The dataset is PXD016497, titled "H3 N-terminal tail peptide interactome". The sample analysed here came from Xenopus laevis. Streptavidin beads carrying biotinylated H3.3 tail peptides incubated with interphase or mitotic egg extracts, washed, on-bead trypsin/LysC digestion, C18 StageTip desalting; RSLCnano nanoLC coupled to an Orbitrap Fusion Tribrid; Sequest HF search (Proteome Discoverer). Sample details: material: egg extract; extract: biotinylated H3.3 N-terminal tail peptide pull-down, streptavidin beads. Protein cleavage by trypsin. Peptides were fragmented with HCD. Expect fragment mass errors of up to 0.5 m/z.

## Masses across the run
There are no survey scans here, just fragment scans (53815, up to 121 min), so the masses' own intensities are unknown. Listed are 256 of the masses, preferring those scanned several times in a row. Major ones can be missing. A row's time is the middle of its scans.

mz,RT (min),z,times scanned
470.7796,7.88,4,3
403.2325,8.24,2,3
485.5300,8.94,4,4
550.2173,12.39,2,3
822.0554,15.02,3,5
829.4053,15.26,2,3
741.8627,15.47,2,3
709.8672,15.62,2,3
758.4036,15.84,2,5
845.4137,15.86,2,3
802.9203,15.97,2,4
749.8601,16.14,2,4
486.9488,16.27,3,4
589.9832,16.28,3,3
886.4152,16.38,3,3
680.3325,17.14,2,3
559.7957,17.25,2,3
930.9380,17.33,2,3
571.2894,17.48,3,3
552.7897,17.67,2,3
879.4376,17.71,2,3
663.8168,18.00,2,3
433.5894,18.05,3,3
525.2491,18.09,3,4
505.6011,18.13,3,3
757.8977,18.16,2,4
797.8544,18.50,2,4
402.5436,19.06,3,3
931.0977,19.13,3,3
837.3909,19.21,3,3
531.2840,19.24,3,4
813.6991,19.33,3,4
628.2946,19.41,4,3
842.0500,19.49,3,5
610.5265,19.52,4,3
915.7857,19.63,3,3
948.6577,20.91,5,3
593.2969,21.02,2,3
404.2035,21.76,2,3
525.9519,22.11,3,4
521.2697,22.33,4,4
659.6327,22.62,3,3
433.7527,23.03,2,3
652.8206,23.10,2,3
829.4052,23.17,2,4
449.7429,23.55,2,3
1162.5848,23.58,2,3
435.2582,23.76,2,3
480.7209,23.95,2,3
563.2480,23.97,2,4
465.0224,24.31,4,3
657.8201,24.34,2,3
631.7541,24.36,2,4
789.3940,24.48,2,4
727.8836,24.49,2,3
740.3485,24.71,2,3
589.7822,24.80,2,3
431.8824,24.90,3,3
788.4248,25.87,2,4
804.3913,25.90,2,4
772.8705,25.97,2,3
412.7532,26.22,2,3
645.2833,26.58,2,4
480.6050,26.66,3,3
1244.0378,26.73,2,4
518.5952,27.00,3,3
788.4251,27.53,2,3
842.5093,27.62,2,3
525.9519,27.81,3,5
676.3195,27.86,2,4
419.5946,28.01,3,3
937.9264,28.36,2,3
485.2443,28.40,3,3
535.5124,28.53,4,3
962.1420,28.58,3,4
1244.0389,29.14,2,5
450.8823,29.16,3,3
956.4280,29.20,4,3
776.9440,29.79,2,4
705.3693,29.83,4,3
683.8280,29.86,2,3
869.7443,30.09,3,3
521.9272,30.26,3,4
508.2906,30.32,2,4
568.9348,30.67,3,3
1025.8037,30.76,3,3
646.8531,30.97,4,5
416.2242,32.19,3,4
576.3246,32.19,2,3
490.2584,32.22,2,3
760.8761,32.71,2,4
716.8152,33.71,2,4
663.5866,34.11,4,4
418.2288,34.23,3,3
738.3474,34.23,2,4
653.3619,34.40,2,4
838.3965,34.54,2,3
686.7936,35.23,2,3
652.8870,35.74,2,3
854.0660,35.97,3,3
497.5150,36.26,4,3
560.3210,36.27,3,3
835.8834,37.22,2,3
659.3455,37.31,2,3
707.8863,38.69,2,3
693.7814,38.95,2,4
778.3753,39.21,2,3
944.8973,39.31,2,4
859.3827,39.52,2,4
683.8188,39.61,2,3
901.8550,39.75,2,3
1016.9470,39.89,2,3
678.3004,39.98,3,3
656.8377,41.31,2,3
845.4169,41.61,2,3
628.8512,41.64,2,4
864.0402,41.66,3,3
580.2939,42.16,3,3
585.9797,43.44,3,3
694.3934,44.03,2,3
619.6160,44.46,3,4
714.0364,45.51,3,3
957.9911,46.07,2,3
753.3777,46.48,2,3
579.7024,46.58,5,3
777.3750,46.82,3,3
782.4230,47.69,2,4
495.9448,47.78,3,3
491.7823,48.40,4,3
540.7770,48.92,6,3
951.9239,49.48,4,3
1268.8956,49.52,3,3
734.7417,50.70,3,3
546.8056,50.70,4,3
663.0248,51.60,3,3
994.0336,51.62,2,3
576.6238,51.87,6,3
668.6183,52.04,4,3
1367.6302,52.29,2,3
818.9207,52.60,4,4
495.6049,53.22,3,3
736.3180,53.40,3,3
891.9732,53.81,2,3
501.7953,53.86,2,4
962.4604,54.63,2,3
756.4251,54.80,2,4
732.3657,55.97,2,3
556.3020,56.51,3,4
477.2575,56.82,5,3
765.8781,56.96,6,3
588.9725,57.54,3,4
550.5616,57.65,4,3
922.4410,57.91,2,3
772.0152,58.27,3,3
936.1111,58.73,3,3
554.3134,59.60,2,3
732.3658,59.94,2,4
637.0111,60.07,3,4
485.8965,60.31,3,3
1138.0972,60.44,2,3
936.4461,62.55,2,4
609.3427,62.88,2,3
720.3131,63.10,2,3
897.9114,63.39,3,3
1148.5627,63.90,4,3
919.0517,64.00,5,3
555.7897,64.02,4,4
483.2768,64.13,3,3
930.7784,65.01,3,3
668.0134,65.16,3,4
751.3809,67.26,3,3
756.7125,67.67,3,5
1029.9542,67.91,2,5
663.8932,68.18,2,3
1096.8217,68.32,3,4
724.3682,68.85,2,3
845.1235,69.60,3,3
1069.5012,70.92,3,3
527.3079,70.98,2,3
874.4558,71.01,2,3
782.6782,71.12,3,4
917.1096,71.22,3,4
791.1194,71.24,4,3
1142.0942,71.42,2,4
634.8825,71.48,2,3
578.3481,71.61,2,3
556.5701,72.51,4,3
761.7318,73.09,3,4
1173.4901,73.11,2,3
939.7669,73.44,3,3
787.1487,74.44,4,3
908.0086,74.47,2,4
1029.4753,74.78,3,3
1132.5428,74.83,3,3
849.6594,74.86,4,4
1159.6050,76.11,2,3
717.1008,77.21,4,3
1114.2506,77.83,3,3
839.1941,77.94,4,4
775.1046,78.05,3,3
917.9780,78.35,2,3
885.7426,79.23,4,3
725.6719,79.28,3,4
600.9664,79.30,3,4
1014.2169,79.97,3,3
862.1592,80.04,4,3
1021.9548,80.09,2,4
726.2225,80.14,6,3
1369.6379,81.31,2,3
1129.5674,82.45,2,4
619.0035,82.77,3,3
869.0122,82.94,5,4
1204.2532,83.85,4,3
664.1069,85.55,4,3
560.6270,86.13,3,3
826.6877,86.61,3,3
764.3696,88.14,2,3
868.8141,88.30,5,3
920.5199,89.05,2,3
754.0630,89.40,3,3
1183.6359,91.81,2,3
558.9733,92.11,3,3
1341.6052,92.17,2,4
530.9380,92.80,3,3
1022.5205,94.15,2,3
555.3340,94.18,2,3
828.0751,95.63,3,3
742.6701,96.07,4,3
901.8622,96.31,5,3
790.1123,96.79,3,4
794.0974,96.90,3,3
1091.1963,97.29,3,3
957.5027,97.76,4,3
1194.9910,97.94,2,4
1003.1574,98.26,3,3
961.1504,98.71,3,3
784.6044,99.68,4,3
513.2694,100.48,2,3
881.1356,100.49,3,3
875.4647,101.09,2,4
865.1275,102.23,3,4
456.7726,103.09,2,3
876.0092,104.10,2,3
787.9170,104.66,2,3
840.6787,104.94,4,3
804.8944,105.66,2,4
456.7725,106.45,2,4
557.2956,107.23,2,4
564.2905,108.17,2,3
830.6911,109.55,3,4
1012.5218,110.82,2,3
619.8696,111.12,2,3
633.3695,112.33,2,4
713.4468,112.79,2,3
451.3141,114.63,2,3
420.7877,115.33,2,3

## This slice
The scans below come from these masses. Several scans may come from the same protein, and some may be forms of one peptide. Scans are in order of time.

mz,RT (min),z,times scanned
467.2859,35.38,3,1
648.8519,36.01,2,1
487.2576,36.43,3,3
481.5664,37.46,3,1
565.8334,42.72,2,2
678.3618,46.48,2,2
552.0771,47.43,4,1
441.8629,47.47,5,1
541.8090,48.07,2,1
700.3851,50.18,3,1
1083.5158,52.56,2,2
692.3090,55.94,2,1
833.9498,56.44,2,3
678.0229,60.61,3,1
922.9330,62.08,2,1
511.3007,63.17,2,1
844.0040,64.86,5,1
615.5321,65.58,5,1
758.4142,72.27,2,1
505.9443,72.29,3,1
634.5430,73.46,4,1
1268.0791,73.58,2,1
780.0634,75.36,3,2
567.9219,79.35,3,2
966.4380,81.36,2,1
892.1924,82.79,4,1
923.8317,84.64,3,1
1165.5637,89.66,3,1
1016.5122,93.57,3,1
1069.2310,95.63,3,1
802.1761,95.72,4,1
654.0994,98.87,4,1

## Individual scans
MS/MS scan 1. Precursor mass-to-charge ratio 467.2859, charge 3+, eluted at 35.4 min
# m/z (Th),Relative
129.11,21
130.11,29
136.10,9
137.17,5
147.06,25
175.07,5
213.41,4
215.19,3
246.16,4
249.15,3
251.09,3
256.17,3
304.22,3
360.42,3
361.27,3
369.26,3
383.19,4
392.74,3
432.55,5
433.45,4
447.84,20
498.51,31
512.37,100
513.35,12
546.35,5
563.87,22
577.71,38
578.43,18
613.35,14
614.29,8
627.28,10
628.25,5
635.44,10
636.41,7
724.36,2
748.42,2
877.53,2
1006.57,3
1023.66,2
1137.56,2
Best match: LRRLLLEEMVK
Confidence: 0.99
Assigned peaks: 147.06: y1, 246.16: y2, 748.42: y6, 136.10: b2^2, 383.19: b6^2, 447.84: b7^2, 1023.66: b8, 512.37: b8^2, 577.71: b9^2, 627.28: b10^2, 129.11: y1-18, 130.11: y1-17, 877.53: b7-17, 1006.57: b8-17, 1137.56: b9-17

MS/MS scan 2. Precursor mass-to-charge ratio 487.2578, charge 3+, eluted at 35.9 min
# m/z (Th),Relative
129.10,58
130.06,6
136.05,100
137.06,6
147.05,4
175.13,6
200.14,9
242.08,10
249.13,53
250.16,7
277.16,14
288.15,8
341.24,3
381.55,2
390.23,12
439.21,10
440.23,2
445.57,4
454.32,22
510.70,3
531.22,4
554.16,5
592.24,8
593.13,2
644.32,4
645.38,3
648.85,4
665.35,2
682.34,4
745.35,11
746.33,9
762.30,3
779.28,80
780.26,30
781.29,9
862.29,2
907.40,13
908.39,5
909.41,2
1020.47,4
Best match: YLYLKPQDYTR
Confidence: 0.99
Assigned peaks: 175.13: y1, 439.21: y3, 554.16: y4, 682.34: y5, 779.28: y6, 907.40: y7, 454.32: y7^2, 1020.47: y8, 510.70: y8^2, 592.24: y9^2, 648.85: y10^2, 277.16: b2, 440.23: b3, 341.24: b5^2, 762.30: y6-17, 249.13: a2, 136.05: immonium Y, 780.26: y6 iso1, 908.39: y7 iso1

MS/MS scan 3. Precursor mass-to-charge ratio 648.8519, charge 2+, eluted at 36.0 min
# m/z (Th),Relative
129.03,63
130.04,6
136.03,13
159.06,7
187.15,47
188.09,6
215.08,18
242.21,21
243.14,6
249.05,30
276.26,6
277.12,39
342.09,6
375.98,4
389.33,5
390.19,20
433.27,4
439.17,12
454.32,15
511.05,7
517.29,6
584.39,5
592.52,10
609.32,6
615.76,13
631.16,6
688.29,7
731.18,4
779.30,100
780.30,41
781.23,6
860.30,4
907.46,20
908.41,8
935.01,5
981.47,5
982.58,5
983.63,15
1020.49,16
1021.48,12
Relative to scan 2, this peptide measures about 163.06 Da lighter. Recurring here: scan 2's y3, y6, y7, y7^2, y8 and y9^2. Moved by the same mass: scan 2's b3 to 277.12 (b2 here).
Best match: LYLKPQDYTR
Confidence: 0.99
Assigned peaks: 276.26: y2, 439.17: y3, 779.30: y6, 907.46: y7, 454.32: y7^2, 1020.49: y8, 592.52: y9^2, 277.12: b2, 390.19: b3, 249.05: a2, 136.03: immonium Y, 780.30: y6 iso1, 908.41: y7 iso1

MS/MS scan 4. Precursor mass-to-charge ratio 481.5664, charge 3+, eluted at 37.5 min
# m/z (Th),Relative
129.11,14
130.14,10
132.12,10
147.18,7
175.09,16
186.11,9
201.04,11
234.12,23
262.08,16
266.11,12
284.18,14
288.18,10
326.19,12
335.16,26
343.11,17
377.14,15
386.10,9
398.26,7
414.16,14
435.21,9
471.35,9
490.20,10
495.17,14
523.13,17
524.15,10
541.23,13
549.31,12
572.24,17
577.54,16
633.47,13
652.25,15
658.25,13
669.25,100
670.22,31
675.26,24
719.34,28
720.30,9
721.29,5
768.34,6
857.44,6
Best match: NFDLNAVPCANHK
Confidence: 0.99
Assigned peaks: 147.18: y1, 284.18: y2, 398.26: y3, 572.24: y5, 669.25: y6, 335.16: y6^2, 768.34: y7, 262.08: b2, 377.14: b3, 490.20: b4, 675.26: b6, 523.13: b10^2, 129.11: y1-18, 266.11: y2-18, 652.25: y6-17, 234.12: a2, 670.22: y6 iso1

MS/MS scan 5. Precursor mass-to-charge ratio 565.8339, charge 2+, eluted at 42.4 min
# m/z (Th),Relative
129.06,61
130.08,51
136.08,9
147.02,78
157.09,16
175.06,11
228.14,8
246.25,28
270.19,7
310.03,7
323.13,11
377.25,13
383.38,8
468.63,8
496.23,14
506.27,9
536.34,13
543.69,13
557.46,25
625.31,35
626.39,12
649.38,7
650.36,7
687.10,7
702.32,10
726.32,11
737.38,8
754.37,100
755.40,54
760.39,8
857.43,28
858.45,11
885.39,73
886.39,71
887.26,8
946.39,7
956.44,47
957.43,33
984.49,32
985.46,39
Against scan 1, the neutral mass is about 269.18 Da lighter. Shared peaks include scan 1's y1 and y2. Moved by the same mass: that scan's b8 to 754.37 (b6 here).
Best match: RLLLEEMVK
Confidence: 0.99
Assigned peaks: 147.02: y1, 246.25: y2, 377.25: y3, 506.27: y4, 270.19: b2, 383.38: b3, 496.23: b4, 625.31: b5, 754.37: b6, 885.39: b7, 984.49: b8, 228.14: y2-18, 737.38: b6-17, 129.06: a1, 857.43: a7, 626.39: b5 iso1, 755.40: b6 iso1

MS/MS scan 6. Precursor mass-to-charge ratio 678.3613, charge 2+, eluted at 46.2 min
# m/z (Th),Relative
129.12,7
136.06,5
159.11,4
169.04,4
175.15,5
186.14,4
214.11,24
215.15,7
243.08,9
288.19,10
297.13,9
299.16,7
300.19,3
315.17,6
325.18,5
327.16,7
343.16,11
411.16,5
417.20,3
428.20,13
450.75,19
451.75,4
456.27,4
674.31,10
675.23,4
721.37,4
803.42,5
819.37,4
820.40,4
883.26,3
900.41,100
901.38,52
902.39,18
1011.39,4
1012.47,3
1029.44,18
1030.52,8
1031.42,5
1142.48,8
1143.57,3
Best match: GGVLEPEGTVEIR
Confidence: 0.99
Assigned peaks: 175.15: y1, 288.19: y2, 417.20: y3, 674.31: y6, 803.42: y7, 900.41: y8, 450.75: y8^2, 1029.44: y9, 1142.48: y10, 214.11: b3, 327.16: b4, 456.27: b5, 1011.39: y9-18, 721.37: b8-18, 186.14: a3, 299.16: a4, 428.20: a5, 675.23: y6 iso1, 901.38: y8 iso1, 1030.52: y9 iso1, 1143.57: y10 iso1

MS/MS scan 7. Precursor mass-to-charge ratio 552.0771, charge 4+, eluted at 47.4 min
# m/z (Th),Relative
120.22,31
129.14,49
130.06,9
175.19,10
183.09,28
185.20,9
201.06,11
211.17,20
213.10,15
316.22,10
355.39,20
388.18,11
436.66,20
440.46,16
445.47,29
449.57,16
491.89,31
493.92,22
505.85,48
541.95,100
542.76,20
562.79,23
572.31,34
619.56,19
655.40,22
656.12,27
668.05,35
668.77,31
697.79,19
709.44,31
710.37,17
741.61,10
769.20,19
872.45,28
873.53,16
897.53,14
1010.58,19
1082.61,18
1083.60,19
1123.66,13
Best match: LKLREEQLLPIYHQVAVR
Confidence: 0.99
Assigned peaks: 175.19: y1, 572.31: y5, 709.44: y6, 872.45: y7, 1082.61: y9, 541.95: y9^2, 897.53: b7, 449.57: b7^2, 1010.58: b8, 505.85: b8^2, 1123.66: b9, 562.79: b9^2, 445.47: b11^3, 355.39: y6^2 or b3, 710.37: y6 iso1, 873.53: y7 iso1

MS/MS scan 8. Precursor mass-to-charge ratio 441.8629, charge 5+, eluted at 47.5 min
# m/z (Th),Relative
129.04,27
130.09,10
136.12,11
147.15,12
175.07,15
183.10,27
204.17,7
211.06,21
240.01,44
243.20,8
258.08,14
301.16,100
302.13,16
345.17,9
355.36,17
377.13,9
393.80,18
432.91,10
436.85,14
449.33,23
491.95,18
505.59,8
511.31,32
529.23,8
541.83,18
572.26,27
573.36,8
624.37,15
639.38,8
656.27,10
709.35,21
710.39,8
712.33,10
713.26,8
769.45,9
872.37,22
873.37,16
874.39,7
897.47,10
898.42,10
Same neutral mass as scan 7, in a different charge state and at about the same time. Recurring here: scan 7's b7, b7^2, b8^2, y1, y5, y6, y7 and y9^2.
Best match: LKLREEQLLPIYHQVAVR
Confidence: 0.99
Assigned peaks: 175.07: y1, 345.17: y3, 572.26: y5, 709.35: y6, 872.37: y7, 541.83: y9^2, 511.31: b4, 769.45: b6, 897.47: b7, 449.33: b7^2, 505.59: b8^2, 355.36: y6^2 or b3, 436.85: y7^2 or y11^3, 136.12: immonium Y, 573.36: y5 iso1, 710.39: y6 iso1, 873.37: y7 iso1

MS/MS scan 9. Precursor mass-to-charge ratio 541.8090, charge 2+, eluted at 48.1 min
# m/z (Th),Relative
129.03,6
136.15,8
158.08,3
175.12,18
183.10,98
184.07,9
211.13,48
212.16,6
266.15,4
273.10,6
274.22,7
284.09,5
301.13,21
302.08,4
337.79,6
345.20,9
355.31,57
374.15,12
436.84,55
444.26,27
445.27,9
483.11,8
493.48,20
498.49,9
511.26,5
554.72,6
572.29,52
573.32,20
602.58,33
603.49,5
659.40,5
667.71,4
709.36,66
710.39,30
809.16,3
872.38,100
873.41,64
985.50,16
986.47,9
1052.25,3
Against scan 8, the neutral mass is about 1122.67 Da lighter. Shared peaks include scan 8's y1, y3, y5, y6 and y7.
Best match: PIYHQVAVR
Confidence: 0.99
Assigned peaks: 175.12: y1, 274.22: y2, 345.20: y3, 444.26: y4, 572.29: y5, 709.36: y6, 355.31: y6^2, 872.38: y7, 436.84: y7^2, 985.50: y8, 493.48: y8^2, 211.13: b2, 374.15: b3, 511.26: b4, 158.08: y1-17, 183.10: a2, 136.15: immonium Y, 445.27: y4 iso1, 573.32: y5 iso1, 710.39: y6 iso1, 873.41: y7 iso1, 986.47: y8 iso1

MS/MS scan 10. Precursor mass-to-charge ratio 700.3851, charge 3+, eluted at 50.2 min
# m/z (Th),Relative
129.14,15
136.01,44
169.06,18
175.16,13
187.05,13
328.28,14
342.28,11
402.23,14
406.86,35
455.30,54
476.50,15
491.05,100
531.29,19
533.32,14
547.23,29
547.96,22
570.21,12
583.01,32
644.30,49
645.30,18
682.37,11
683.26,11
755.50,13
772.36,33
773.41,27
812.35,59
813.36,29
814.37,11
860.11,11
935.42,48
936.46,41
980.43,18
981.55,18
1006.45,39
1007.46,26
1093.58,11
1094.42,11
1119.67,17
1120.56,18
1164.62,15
Best match: IYRHLEPALAYQLELNR
Confidence: 0.99
Assigned peaks: 175.16: y1, 402.23: y3, 531.29: y4, 644.30: y5, 772.36: y6, 935.42: y7, 1006.45: y8, 1119.67: y9, 570.21: b4, 683.26: b5, 342.28: b5^2, 812.35: b6, 406.86: b6^2, 455.30: b7^2, 980.43: b8, 491.05: b8^2, 1093.58: b9, 547.23: b9^2, 1164.62: b10, 583.01: b10^2, 136.01: immonium Y, 645.30: y5 iso1, 813.36: b6 iso1, 1007.46: y8 iso1

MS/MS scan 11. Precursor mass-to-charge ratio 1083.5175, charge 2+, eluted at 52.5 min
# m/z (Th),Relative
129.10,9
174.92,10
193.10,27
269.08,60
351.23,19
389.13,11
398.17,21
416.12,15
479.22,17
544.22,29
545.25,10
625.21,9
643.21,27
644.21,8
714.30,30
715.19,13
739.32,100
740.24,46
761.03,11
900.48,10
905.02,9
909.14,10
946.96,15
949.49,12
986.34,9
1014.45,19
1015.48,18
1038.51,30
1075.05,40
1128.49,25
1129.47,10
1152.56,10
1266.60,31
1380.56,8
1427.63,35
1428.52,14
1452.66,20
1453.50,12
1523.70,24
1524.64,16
Best match: HMFQVAWNNPSDPYKGFK
Confidence: 0.99
Assigned peaks: 351.23: y3, 479.22: y4, 739.32: y6, 1038.51: y9, 1152.56: y10, 1266.60: y11, 1452.66: y12, 1523.70: y13, 949.49: y16^2, 269.08: b2, 416.12: b3, 544.22: b4, 643.21: b5, 714.30: b6, 900.48: b7, 1014.45: b8, 1128.49: b9, 1427.63: b12, 129.10: y1-18, 398.17: b3-18, 625.21: b5-18, 986.34: a8, 545.25: b4 iso1, 644.21: b5 iso1, 715.19: b6 iso1, 740.24: y6 iso1, 1129.47: b9 iso1, 1428.52: b12 iso1, 1453.50: y12 iso1

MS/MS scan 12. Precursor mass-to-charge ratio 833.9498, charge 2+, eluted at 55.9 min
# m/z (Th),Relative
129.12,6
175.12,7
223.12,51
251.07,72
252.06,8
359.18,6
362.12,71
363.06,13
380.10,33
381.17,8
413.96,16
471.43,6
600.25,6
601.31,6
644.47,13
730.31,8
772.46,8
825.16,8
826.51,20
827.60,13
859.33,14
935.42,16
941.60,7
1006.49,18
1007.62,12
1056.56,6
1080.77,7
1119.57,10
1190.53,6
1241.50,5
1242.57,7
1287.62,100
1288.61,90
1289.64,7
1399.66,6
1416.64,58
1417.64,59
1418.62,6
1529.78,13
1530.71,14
Relative to scan 10, the neutral mass is about 432.25 Da lighter. Shared peaks include that scan's y1, y6, y7, y8 and y9. Shifted by that mass: that scan's b5 to 251.07 (b2 here), b6 to 380.10 (b3 here).
Best match: HLEPALAYQLELNR
Confidence: 0.99
Assigned peaks: 175.12: y1, 772.46: y6, 935.42: y7, 1006.49: y8, 1119.57: y9, 1190.53: y10, 1287.62: y11, 1416.64: y12, 1529.78: y13, 251.07: b2, 380.10: b3, 1399.66: y12-17, 362.12: b3-18, 223.12: a2, 644.47: y11^2 or y5, 825.16: prec-18^2, 363.06: b3-18 iso1, 381.17: b3 iso1, 1007.62: y8 iso1, 1288.61: y11 iso1, 1417.64: y12 iso1, 1530.71: y13 iso1

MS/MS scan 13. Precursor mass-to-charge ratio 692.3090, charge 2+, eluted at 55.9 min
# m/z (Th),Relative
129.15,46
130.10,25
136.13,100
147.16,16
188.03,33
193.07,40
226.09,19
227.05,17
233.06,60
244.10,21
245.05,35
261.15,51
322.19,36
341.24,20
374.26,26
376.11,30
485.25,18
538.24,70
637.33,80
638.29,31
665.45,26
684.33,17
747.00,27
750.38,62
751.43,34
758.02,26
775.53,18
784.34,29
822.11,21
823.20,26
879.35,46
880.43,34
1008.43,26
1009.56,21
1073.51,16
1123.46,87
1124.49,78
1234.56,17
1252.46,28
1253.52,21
Best match: MEDEELVSEFR
Confidence: 0.99
Assigned peaks: 322.19: y2, 538.24: y4, 637.33: y5, 750.38: y6, 879.35: y7, 1008.43: y8, 1123.46: y9, 1252.46: y10, 261.15: b2, 376.11: b3, 1234.56: y10-18, 233.06: a2, 638.29: y5 iso1, 751.43: y6 iso1, 1009.56: y8 iso1, 1124.49: y9 iso1, 1253.52: y10 iso1

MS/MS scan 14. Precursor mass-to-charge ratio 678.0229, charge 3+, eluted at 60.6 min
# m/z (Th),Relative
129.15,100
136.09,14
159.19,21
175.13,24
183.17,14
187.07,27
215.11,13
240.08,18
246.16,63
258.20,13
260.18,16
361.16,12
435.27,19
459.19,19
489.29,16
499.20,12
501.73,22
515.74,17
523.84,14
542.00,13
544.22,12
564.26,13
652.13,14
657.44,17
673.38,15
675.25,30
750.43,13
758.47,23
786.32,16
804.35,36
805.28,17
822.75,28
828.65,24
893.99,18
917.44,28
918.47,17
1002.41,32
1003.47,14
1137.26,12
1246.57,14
Best match: MQEKGVITDILEWKDAR
Confidence: 0.99
Assigned peaks: 175.13: y1, 246.16: y2, 361.16: y3, 489.29: y4, 675.25: y5, 804.35: y6, 917.44: y7, 459.19: y7^2, 515.74: y8^2, 1246.57: y10, 758.47: y13^2, 822.75: y14^2, 260.18: b2, 673.38: b6, 786.32: b7, 1002.41: b9, 501.73: b9^2, 893.99: b15^2, 564.26: y9-18^2, 499.20: b4-18, 435.27: b8-18^2, 159.19: immonium W, 805.28: y6 iso1, 918.47: y7 iso1, 1003.47: b9 iso1

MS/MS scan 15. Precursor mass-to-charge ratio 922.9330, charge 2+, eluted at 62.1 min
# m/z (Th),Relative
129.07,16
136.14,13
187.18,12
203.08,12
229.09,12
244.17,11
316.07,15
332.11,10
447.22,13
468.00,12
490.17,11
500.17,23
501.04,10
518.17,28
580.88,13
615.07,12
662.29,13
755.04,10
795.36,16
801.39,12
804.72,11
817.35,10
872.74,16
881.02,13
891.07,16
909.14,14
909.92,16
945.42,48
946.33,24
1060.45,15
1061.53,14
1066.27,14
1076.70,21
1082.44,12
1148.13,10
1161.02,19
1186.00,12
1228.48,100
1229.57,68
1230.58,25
Best match: SVEMAVPADPAN(+0.98)LDSEAK
Confidence: 0.85
Assigned peaks: 662.29: y6, 945.42: y9, 1060.45: y10, 1228.48: y12, 187.18: b2, 316.07: b3, 447.22: b4, 518.17: b5, 129.07: y1-18, 500.17: b5-18, 490.17: a5, 501.04: b5-18 iso1, 946.33: y9 iso1, 1229.57: y12 iso1

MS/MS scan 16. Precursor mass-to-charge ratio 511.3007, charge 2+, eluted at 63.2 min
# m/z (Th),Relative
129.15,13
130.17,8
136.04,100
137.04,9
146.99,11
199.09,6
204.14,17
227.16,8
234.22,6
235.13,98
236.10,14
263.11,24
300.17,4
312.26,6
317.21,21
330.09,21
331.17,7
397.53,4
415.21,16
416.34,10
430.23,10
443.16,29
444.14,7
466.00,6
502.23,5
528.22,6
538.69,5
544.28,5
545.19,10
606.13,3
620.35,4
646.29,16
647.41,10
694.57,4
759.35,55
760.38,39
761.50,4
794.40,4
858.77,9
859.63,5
Best match: YVLTDIIGK
Confidence: 0.99
Assigned peaks: 146.99: y1, 204.14: y2, 317.21: y3, 430.23: y4, 545.19: y5, 646.29: y6, 759.35: y7, 263.11: b2, 129.15: y1-18, 300.17: y3-17, 528.22: y5-17, 235.13: a2, 502.23: prec-18^2

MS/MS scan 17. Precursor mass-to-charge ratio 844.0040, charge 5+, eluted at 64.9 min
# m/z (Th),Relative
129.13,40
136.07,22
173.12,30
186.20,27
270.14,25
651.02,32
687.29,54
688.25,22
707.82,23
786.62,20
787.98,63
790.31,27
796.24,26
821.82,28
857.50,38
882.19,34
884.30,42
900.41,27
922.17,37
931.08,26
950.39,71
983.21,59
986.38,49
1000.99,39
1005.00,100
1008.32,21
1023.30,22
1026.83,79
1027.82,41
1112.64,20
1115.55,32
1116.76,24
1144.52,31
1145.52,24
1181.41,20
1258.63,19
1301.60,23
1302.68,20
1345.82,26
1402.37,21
Best match: ISSMNSAHCEHVEDEGESRYVLTDIIGKEEGIGVENLR
Confidence: 0.90
Assigned peaks: 687.29: y6, 857.50: y8, 986.38: y9, 1115.55: y10, 651.02: y12^2, 707.82: y13^2, 821.82: y15^2, 1345.82: b24^2, 1402.37: b25^2, 173.12: a2, 270.14: y2-18 or b3-18, 787.98: y21^3 or b21^3, 931.08: y25^3 or b9, 1181.41: y21^2 or b21^2, 136.07: immonium Y, 688.25: y6 iso1

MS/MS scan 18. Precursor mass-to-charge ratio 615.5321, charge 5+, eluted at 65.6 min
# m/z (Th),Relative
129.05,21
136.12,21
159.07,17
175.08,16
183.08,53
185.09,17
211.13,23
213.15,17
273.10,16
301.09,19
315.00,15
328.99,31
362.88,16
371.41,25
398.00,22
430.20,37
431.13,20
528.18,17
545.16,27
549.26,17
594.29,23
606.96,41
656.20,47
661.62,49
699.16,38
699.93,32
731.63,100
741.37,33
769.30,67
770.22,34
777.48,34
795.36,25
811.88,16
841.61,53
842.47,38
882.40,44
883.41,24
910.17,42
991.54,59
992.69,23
Best match: LREEQLLPIYHQVAVRFADLHDTPGR
Confidence: 0.99
Assigned peaks: 175.08: y1, 328.99: y3, 430.20: y4, 545.16: y5, 273.10: y5^2, 795.36: y7, 777.48: y14^2, 841.61: y15^2, 910.17: y16^2, 606.96: y16^3, 991.54: y17^2, 661.62: y17^3, 699.16: y18^3, 731.63: y19^3, 528.18: b4, 656.20: b5, 769.30: b6, 882.40: b7, 770.22: b6 iso1, 883.41: b7 iso1

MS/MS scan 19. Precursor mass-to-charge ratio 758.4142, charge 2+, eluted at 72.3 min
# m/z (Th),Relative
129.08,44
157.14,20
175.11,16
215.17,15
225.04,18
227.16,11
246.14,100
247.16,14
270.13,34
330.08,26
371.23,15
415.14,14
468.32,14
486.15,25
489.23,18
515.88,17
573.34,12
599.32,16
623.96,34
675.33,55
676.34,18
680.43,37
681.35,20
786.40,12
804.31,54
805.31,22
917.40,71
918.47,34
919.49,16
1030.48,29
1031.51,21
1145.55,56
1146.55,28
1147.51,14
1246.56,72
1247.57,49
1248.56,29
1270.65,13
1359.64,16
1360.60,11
Compared with scan 14, the neutral mass is about 516.23 Da lighter. Shared peaks include scan 14's y1, y2, y4, y5, y6, y7, y8^2 and y10. Shifted by that mass: scan 14's b6 to 157.14 (b2 here), b7 to 270.13 (b3 here), b9 to 486.15 (b5 here).
Best match: GVITDILEWKDAR
Confidence: 0.99
Assigned peaks: 175.11: y1, 246.14: y2, 489.23: y4, 675.33: y5, 804.31: y6, 917.40: y7, 1030.48: y8, 515.88: y8^2, 1145.55: y9, 573.34: y9^2, 1246.56: y10, 623.96: y10^2, 1359.64: y11, 680.43: y11^2, 157.14: b2, 270.13: b3, 371.23: b4, 486.15: b5, 599.32: b6, 1270.65: b11, 786.40: y6-18, 468.32: b5-18, 129.08: a2, 676.34: y5 iso1, 805.31: y6 iso1, 918.47: y7 iso1, 1031.51: y8 iso1, 1146.55: y9 iso1, 1247.57: y10 iso1, 1360.60: y11 iso1

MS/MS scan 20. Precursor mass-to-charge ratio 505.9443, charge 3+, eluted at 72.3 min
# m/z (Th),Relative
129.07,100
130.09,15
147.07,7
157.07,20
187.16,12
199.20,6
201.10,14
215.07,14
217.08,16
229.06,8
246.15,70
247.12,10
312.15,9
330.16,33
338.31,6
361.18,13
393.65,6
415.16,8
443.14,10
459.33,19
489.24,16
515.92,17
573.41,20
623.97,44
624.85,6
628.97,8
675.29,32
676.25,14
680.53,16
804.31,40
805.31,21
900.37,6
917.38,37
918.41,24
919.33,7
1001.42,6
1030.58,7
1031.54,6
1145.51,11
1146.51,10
The same neutral mass as scan 19, in a different charge state and at about the same time. Recurring here: scan 19's y6, y7, y8, y8^2, y9, y9^2, y10^2 and y11^2.
Best match: GVITDILEWKDAR
Confidence: 0.99
Assigned peaks: 246.15: y2, 361.18: y3, 489.24: y4, 675.29: y5, 804.31: y6, 917.38: y7, 459.33: y7^2, 1030.58: y8, 515.92: y8^2, 1145.51: y9, 573.41: y9^2, 623.97: y10^2, 680.53: y11^2, 157.07: b2, 229.06: y2-17, 393.65: y6-18^2, 900.37: y7-17, 129.07: a2, 676.25: y5 iso1, 805.31: y6 iso1, 918.41: y7 iso1, 1146.51: y9 iso1

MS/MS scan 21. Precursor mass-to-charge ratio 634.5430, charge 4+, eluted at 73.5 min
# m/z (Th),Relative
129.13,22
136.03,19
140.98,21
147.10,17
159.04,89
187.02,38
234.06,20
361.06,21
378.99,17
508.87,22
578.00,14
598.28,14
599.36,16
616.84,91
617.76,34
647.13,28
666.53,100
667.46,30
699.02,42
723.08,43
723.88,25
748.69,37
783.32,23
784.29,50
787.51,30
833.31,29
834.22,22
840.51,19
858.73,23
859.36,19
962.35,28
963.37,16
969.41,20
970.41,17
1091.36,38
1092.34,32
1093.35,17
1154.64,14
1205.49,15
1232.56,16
Best match: SVDRMEDEELVSEFRTFCQSK
Confidence: 0.99
Assigned peaks: 147.10: y1, 234.06: y2, 508.87: y8^2, 1232.56: y10, 616.84: y10^2, 666.53: y11^2, 723.08: y12^2, 787.51: y13^2, 187.02: b2, 833.31: b7, 1091.36: b9, 129.13: y1-18, 159.04: a2, 962.35: b8 or b16^2, 1092.34: b9 iso1

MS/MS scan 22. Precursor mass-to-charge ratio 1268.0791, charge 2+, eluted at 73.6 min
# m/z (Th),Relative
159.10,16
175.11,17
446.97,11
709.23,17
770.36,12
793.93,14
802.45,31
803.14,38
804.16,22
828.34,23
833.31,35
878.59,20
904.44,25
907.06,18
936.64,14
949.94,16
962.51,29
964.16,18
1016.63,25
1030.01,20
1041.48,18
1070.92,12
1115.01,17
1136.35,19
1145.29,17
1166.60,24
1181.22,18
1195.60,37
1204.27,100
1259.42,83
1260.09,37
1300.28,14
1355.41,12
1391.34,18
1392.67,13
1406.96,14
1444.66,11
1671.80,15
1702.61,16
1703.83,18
Best match: SVDRMEDEELVSEFRTFCQSK
Confidence: 0.90
Assigned peaks: 1016.63: y8, 1145.29: y9, 1444.66: y12, 1702.61: y14, 833.31: b7, 1204.27: b10, 159.10: a2, 962.51: b8 or b16^2, 1259.42: prec-18^2

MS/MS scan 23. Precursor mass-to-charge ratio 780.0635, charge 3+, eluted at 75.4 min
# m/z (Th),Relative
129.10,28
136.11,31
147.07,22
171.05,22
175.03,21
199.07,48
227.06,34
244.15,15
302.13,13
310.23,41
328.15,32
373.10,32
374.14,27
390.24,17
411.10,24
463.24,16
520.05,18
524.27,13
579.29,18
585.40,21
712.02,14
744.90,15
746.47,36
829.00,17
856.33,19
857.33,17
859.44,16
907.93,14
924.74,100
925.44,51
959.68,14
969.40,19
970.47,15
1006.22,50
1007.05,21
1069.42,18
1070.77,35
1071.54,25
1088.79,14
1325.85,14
Best match: TPEYPNGREIIVICNDITYK
Confidence: 0.99
Assigned peaks: 147.07: y1, 310.23: y2, 411.10: y3, 524.27: y4, 856.33: y7, 969.40: y8, 924.74: y16^2, 1006.22: y17^2, 1070.77: y18^2, 746.47: y19^3, 199.07: b2, 328.15: b3, 579.29: b10^2, 907.93: b16^2, 129.10: y1-18, 171.05: a2, 463.24: a4, 136.11: immonium Y

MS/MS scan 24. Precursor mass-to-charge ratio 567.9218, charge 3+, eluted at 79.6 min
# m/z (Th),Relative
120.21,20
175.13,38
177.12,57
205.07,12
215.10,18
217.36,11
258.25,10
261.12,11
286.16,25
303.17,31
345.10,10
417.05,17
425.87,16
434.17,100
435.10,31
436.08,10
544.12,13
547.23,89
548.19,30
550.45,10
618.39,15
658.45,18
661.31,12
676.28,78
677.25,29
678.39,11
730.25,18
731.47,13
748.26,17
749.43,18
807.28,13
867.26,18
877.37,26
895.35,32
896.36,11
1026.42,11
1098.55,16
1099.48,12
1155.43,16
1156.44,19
Best match: GFFDHGSFMEIMQR
Confidence: 0.99
Assigned peaks: 175.13: y1, 303.17: y2, 434.17: y3, 547.23: y4, 676.28: y5, 807.28: y6, 1098.55: y9, 618.39: y10^2, 749.43: y12^2, 205.07: b2, 661.31: b6, 748.26: b7, 895.35: b8, 1026.42: b9, 1155.43: b10, 286.16: y2-17, 730.25: b7-18, 877.37: b8-18, 177.12: a2, 435.10: y3 iso1, 548.19: y4 iso1, 677.25: y5 iso1, 896.36: b8 iso1, 1099.48: y9 iso1

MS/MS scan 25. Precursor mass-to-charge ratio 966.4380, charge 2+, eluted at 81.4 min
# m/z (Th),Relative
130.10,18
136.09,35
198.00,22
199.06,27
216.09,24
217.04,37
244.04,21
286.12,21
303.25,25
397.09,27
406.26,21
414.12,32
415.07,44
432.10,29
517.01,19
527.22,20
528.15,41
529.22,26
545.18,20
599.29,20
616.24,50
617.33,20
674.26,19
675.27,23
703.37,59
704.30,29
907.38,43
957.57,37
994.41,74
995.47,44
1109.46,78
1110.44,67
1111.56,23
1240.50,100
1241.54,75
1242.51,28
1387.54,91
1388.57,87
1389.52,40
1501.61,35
Best match: QSSELFMDSGFSPLCQR
Confidence: 0.99
Assigned peaks: 406.26: y3, 616.24: y5, 703.37: y6, 907.38: y8, 994.41: y9, 1109.46: y10, 1240.50: y11, 1387.54: y12, 216.09: b2, 432.10: b4, 545.18: b5, 599.29: y5-17, 198.00: b2-18, 199.06: b2-17, 414.12: b4-18, 415.07: b4-17, 527.22: b5-18, 528.15: b5-17, 674.26: b6-18, 675.27: b6-17, 286.12: y2-17 or b3-17, 303.25: y2 or b3, 957.57: prec-18^2, 617.33: y5 iso1, 704.30: y6 iso1, 995.47: y9 iso1, 1110.44: y10 iso1, 1241.54: y11 iso1, 1388.57: y12 iso1

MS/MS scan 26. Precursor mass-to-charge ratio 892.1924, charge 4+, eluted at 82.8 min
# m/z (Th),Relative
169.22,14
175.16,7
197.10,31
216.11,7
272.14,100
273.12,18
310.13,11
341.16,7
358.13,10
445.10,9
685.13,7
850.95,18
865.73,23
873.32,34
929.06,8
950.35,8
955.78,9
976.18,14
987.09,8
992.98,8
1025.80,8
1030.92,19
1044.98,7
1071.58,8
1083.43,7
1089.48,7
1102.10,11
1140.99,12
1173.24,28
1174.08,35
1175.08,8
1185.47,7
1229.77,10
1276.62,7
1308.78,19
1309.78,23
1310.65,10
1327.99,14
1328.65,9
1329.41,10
Best match: DNQSPVPVIPPMDPVDRQIEFM(+15.99)PTKAPYDPR
Confidence: 0.60
Alternative assignments: DNQSPVPVIPPM(+15.99)DPVDRQIEFMPTKAPYDPR, 0.30
Localization is not certain.
Assigned peaks, assuming the first: 175.16: y1, 272.14: y2, 1308.78: y22^2, 976.18: y25^3, 358.13: b3, 445.10: b4, 1030.92: y17-18^2, 341.16: b3-17, 950.35: b9 or b25^3

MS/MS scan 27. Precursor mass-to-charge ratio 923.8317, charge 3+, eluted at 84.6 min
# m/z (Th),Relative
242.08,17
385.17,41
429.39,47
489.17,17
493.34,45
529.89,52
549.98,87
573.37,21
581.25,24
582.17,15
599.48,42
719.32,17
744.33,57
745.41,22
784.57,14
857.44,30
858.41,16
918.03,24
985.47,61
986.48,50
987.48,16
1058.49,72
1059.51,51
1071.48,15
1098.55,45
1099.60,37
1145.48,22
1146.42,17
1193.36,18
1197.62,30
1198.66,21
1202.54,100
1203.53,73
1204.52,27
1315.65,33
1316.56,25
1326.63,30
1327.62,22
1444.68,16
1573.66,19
Best match: RIDPVYIQIVEQLGSPELTEGERK
Confidence: 0.99
Assigned peaks: 489.17: y4, 719.32: y6, 1058.49: y9, 529.89: y9^2, 1145.48: y10, 573.37: y10^2, 1202.54: y11, 1315.65: y12, 1193.36: y21^2, 385.17: b3, 581.25: b5, 744.33: b6, 857.44: b7, 429.39: b7^2, 985.47: b8, 493.34: b8^2, 1098.55: b9, 549.98: b9^2, 1197.62: b10, 599.48: b10^2, 1326.63: b11, 784.57: b13^2, 242.08: a2 or b4^2, 918.03: prec-18^3, 745.41: b6 iso1, 858.41: b7 iso1, 1059.51: y9 iso1, 1099.60: b9 iso1, 1146.42: y10 iso1, 1198.66: b10 iso1, 1203.53: y11 iso1, 1316.56: y12 iso1, 1327.62: b11 iso1

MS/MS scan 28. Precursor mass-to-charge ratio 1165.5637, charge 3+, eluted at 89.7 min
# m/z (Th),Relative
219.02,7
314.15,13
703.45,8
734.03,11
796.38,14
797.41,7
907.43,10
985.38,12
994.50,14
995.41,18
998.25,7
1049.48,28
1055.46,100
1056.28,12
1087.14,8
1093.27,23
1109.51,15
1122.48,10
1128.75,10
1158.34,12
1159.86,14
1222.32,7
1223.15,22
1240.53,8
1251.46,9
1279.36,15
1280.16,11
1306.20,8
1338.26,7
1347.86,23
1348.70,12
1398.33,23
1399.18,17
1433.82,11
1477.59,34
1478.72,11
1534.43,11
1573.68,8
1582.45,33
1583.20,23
Against scan 25, this peptide measures about 1562.81 Da heavier. Recurring here: that scan's y6, y8, y9, y10 and y11.
Best match: MSLPISATHLEINRQSSELFMDSGFSPLCQR
Confidence: 0.99
Assigned peaks: 703.45: y6, 907.43: y8, 994.50: y9, 1109.51: y10, 1240.53: y11, 1158.34: y20^2, 1279.36: y22^2, 1347.86: y23^2, 1398.33: y24^2, 1433.82: y25^2, 1477.59: y26^2, 985.38: y26^3, 1582.45: y28^2, 1055.46: y28^3, 219.02: b2, 998.25: b18^2, 796.38: b21^3, 1251.46: b22^2, 314.15: b3-18, 1093.27: y29^3 or y19-17^2, 1159.86: prec-18^3

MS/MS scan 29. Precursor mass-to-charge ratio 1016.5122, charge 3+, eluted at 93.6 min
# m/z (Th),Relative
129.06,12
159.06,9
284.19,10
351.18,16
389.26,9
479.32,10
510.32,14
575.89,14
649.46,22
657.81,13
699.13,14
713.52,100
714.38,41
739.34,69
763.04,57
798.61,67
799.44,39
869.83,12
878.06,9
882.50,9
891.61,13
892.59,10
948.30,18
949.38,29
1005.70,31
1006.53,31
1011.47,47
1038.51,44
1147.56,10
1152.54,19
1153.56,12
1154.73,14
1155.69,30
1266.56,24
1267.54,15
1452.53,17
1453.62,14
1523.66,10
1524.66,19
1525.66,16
Compared with scan 11, the neutral mass is about 881.49 Da heavier. Recurring here: scan 11's y4, y6, y9, y10, y11, y12, y13 and y16^2. Shifted by that mass: scan 11's b5 to 1524.66 (b13 here).
Best match: IGLAEELRHMFQVAWNNPSDPYKGFK
Confidence: 0.99
Assigned peaks: 351.18: y3, 479.32: y4, 739.34: y6, 1038.51: y9, 1152.54: y10, 1266.56: y11, 1452.53: y12, 1523.66: y13, 949.38: y16^2, 284.19: b3, 882.50: b8, 510.32: b9^2, 575.89: b10^2, 649.46: b11^2, 713.52: b12^2, 1524.66: b13, 763.04: b13^2, 798.61: b14^2, 891.61: b15^2, 948.30: b16^2, 1005.70: b17^2, 129.06: y1-18, 159.06: immonium W, 1153.56: y10 iso1, 1267.54: y11 iso1, 1453.62: y12 iso1, 1525.66: b13 iso1

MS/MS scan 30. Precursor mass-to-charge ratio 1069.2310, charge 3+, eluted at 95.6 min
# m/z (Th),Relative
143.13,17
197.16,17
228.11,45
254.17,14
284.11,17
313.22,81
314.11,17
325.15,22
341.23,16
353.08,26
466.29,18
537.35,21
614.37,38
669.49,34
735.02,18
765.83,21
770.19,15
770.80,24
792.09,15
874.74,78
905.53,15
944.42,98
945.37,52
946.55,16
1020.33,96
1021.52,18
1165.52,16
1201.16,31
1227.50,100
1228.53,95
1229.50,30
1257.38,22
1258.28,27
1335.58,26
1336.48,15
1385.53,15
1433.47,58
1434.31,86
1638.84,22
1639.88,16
Best match: LGGIPVGVIAVETRSVEMAVPADPANLDSEAK
Confidence: 0.60
Assigned peaks: 944.42: y9, 1227.50: y12, 614.37: y12^2, 1165.52: y22^2, 1257.38: y24^2, 1335.58: y26^2, 1433.47: y28^2, 228.11: b3, 341.23: b4, 537.35: b6, 765.83: b16-18^2, 143.13: a2, 313.22: a4, 945.37: y9 iso1, 1228.53: y12 iso1

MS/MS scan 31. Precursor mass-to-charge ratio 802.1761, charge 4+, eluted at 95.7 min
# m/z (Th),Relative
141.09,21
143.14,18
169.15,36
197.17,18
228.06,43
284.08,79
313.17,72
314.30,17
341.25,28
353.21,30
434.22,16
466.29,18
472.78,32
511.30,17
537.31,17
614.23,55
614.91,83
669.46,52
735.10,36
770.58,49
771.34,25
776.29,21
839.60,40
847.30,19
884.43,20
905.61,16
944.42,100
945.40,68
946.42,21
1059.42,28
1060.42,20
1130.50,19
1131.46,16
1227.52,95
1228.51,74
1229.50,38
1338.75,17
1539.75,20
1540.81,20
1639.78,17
Best match: LGGIPVGVIAVETRSVEMAVPADPANLDSEAK
Confidence: 0.90
Assigned peaks: 434.22: y4, 776.29: y7, 847.30: y8, 944.42: y9, 472.78: y9^2, 1059.42: y10, 1130.50: y11, 1227.52: y12, 614.23: y12^2, 228.06: b3, 341.25: b4, 537.31: b6, 839.60: b17^2, 1639.78: y16-18, 143.14: a2, 313.17: a4, 945.40: y9 iso1, 1060.42: y10 iso1, 1228.51: y12 iso1

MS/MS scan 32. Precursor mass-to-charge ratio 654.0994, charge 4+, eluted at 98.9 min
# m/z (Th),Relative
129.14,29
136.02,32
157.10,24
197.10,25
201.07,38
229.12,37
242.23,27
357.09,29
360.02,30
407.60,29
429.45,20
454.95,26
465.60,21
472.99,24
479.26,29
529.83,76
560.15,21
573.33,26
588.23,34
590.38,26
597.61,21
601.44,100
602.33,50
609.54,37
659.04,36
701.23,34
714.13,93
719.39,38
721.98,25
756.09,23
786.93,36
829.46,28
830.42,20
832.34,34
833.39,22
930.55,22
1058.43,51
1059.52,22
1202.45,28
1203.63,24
Relative to scan 27, this peptide measures about 156.10 Da lighter. The peaks in common include scan 27's y6, y9, y9^2, y10^2 and y11. Shifted by that mass: that scan's b3 to 229.12 (b2 here), b6 to 588.23 (b5 here), b7 to 701.23 (b6 here), b8 to 829.46 (b7 here).
Best match: IDPVYIQIVEQLGSPELTEGERK
Confidence: 0.99
Assigned peaks: 719.39: y6, 360.02: y6^2, 832.34: y7, 1058.43: y9, 529.83: y9^2, 573.33: y10^2, 1202.45: y11, 601.44: y11^2, 786.93: y14^2, 229.12: b2, 588.23: b5, 701.23: b6, 829.46: b7, 129.14: y1-18, 201.07: a2, 560.15: a5, 136.02: immonium Y, 833.39: y7 iso1, 1059.52: y9 iso1, 1203.63: y11 iso1

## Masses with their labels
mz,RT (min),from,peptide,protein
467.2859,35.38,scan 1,LRRLLLEEMVK,acetyl-CoA carboxylase (A0A1L8HZX3)
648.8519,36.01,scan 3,LYLKPQDYTR,acetyl-CoA carboxylase (A0A1L8HZX3)
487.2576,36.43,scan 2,YLYLKPQDYTR,acetyl-CoA carboxylase (A0A1L8HZX3)
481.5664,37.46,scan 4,NFDLNAVPCANHK,acetyl-CoA carboxylase (A0A1L8HZX3)
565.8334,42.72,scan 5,RLLLEEMVK,acetyl-CoA carboxylase (A0A1L8HZX3)
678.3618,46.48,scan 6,GGVLEPEGTVEIR,acetyl-CoA carboxylase (A0A1L8HZX3)
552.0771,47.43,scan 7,LKLREEQLLPIYHQVAVR,acetyl-CoA carboxylase (A0A1L8HZX3)
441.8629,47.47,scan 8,LKLREEQLLPIYHQVAVR,acetyl-CoA carboxylase (A0A1L8HZX3)
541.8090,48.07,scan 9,PIYHQVAVR,acetyl-CoA carboxylase (A0A1L8HZX3)
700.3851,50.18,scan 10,IYRHLEPALAYQLELNR,acetyl-CoA carboxylase (A0A1L8HZX3)
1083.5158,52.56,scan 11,HMFQVAWNNPSDPYKGFK,acetyl-CoA carboxylase (A0A1L8HZX3)
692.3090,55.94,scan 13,MEDEELVSEFR,acetyl-CoA carboxylase (A0A1L8HZX3)
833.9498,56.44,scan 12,HLEPALAYQLELNR,acetyl-CoA carboxylase (A0A1L8HZX3)
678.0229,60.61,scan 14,MQEKGVITDILEWKDAR,acetyl-CoA carboxylase (A0A1L8HZX3)
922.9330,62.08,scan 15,SVEMAVPADPAN(+0.98)LDSEAK,acetyl-CoA carboxylase (A0A1L8HZX3)
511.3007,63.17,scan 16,YVLTDIIGK,acetyl-CoA carboxylase (A0A1L8HZX3)
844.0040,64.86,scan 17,ISSMNSAHCEHVEDEGESRYVLTDIIGKEEGIGVENLR,acetyl-CoA carboxylase (A0A1L8HZX3)
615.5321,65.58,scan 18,LREEQLLPIYHQVAVRFADLHDTPGR,acetyl-CoA carboxylase (A0A1L8HZX3)
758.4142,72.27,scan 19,GVITDILEWKDAR,acetyl-CoA carboxylase (A0A1L8HZX3)
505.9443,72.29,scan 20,GVITDILEWKDAR,acetyl-CoA carboxylase (A0A1L8HZX3)
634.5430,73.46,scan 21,SVDRMEDEELVSEFRTFCQSK,acetyl-CoA carboxylase (A0A1L8HZX3)
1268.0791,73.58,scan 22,SVDRMEDEELVSEFRTFCQSK,acetyl-CoA carboxylase (A0A1L8HZX3)
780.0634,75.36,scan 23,TPEYPNGREIIVICNDITYK,acetyl-CoA carboxylase (A0A1L8HZX3)
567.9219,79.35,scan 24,GFFDHGSFMEIMQR,acetyl-CoA carboxylase (A0A1L8HZX3)
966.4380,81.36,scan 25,QSSELFMDSGFSPLCQR,acetyl-CoA carboxylase (A0A1L8HZX3)
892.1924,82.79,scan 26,DNQSPVPVIPPMDPVDRQIEFM(+15.99)PTKAPYDPR (site uncertain),acetyl-CoA carboxylase (A0A1L8HZX3)
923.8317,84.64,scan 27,RIDPVYIQIVEQLGSPELTEGERK,acetyl-CoA carboxylase (A0A1L8HZX3)
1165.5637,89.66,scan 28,MSLPISATHLEINRQSSELFMDSGFSPLCQR,acetyl-CoA carboxylase (A0A1L8HZX3)
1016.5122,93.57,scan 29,IGLAEELRHMFQVAWNNPSDPYKGFK,acetyl-CoA carboxylase (A0A1L8HZX3)
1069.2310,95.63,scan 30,LGGIPVGVIAVETRSVEMAVPADPANLDSEAK (uncertain),"acetyl-CoA carboxylase (A0A1L8HZX3), if the peptide is right"
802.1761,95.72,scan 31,LGGIPVGVIAVETRSVEMAVPADPANLDSEAK,acetyl-CoA carboxylase (A0A1L8HZX3)
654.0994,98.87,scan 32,IDPVYIQIVEQLGSPELTEGERK,acetyl-CoA carboxylase (A0A1L8HZX3)

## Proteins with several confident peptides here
- Scans 1, 2, 3, 4, 5, 6, 7, 8, 9, 10, 11, 12, 13, 14, 15, 16, 17, 18, 19, 20, 21, 22, 23, 24, 25, 26, 27, 28, 29, 31 and 32: 28 peptides of acetyl-CoA carboxylase (LOC108715603, A0A1L8HZX3). These scans cover residues 1303-1333, 1397-1417, 1456-1472, 1475-1487, 1747-1766, 1803-1877, 1984-2014, 2032-2045, 2057-2088, 2194-2206, 2218-2241, 2247-2291 and 2298-2308 of its 2426 residues. Scan 30 may belong here too.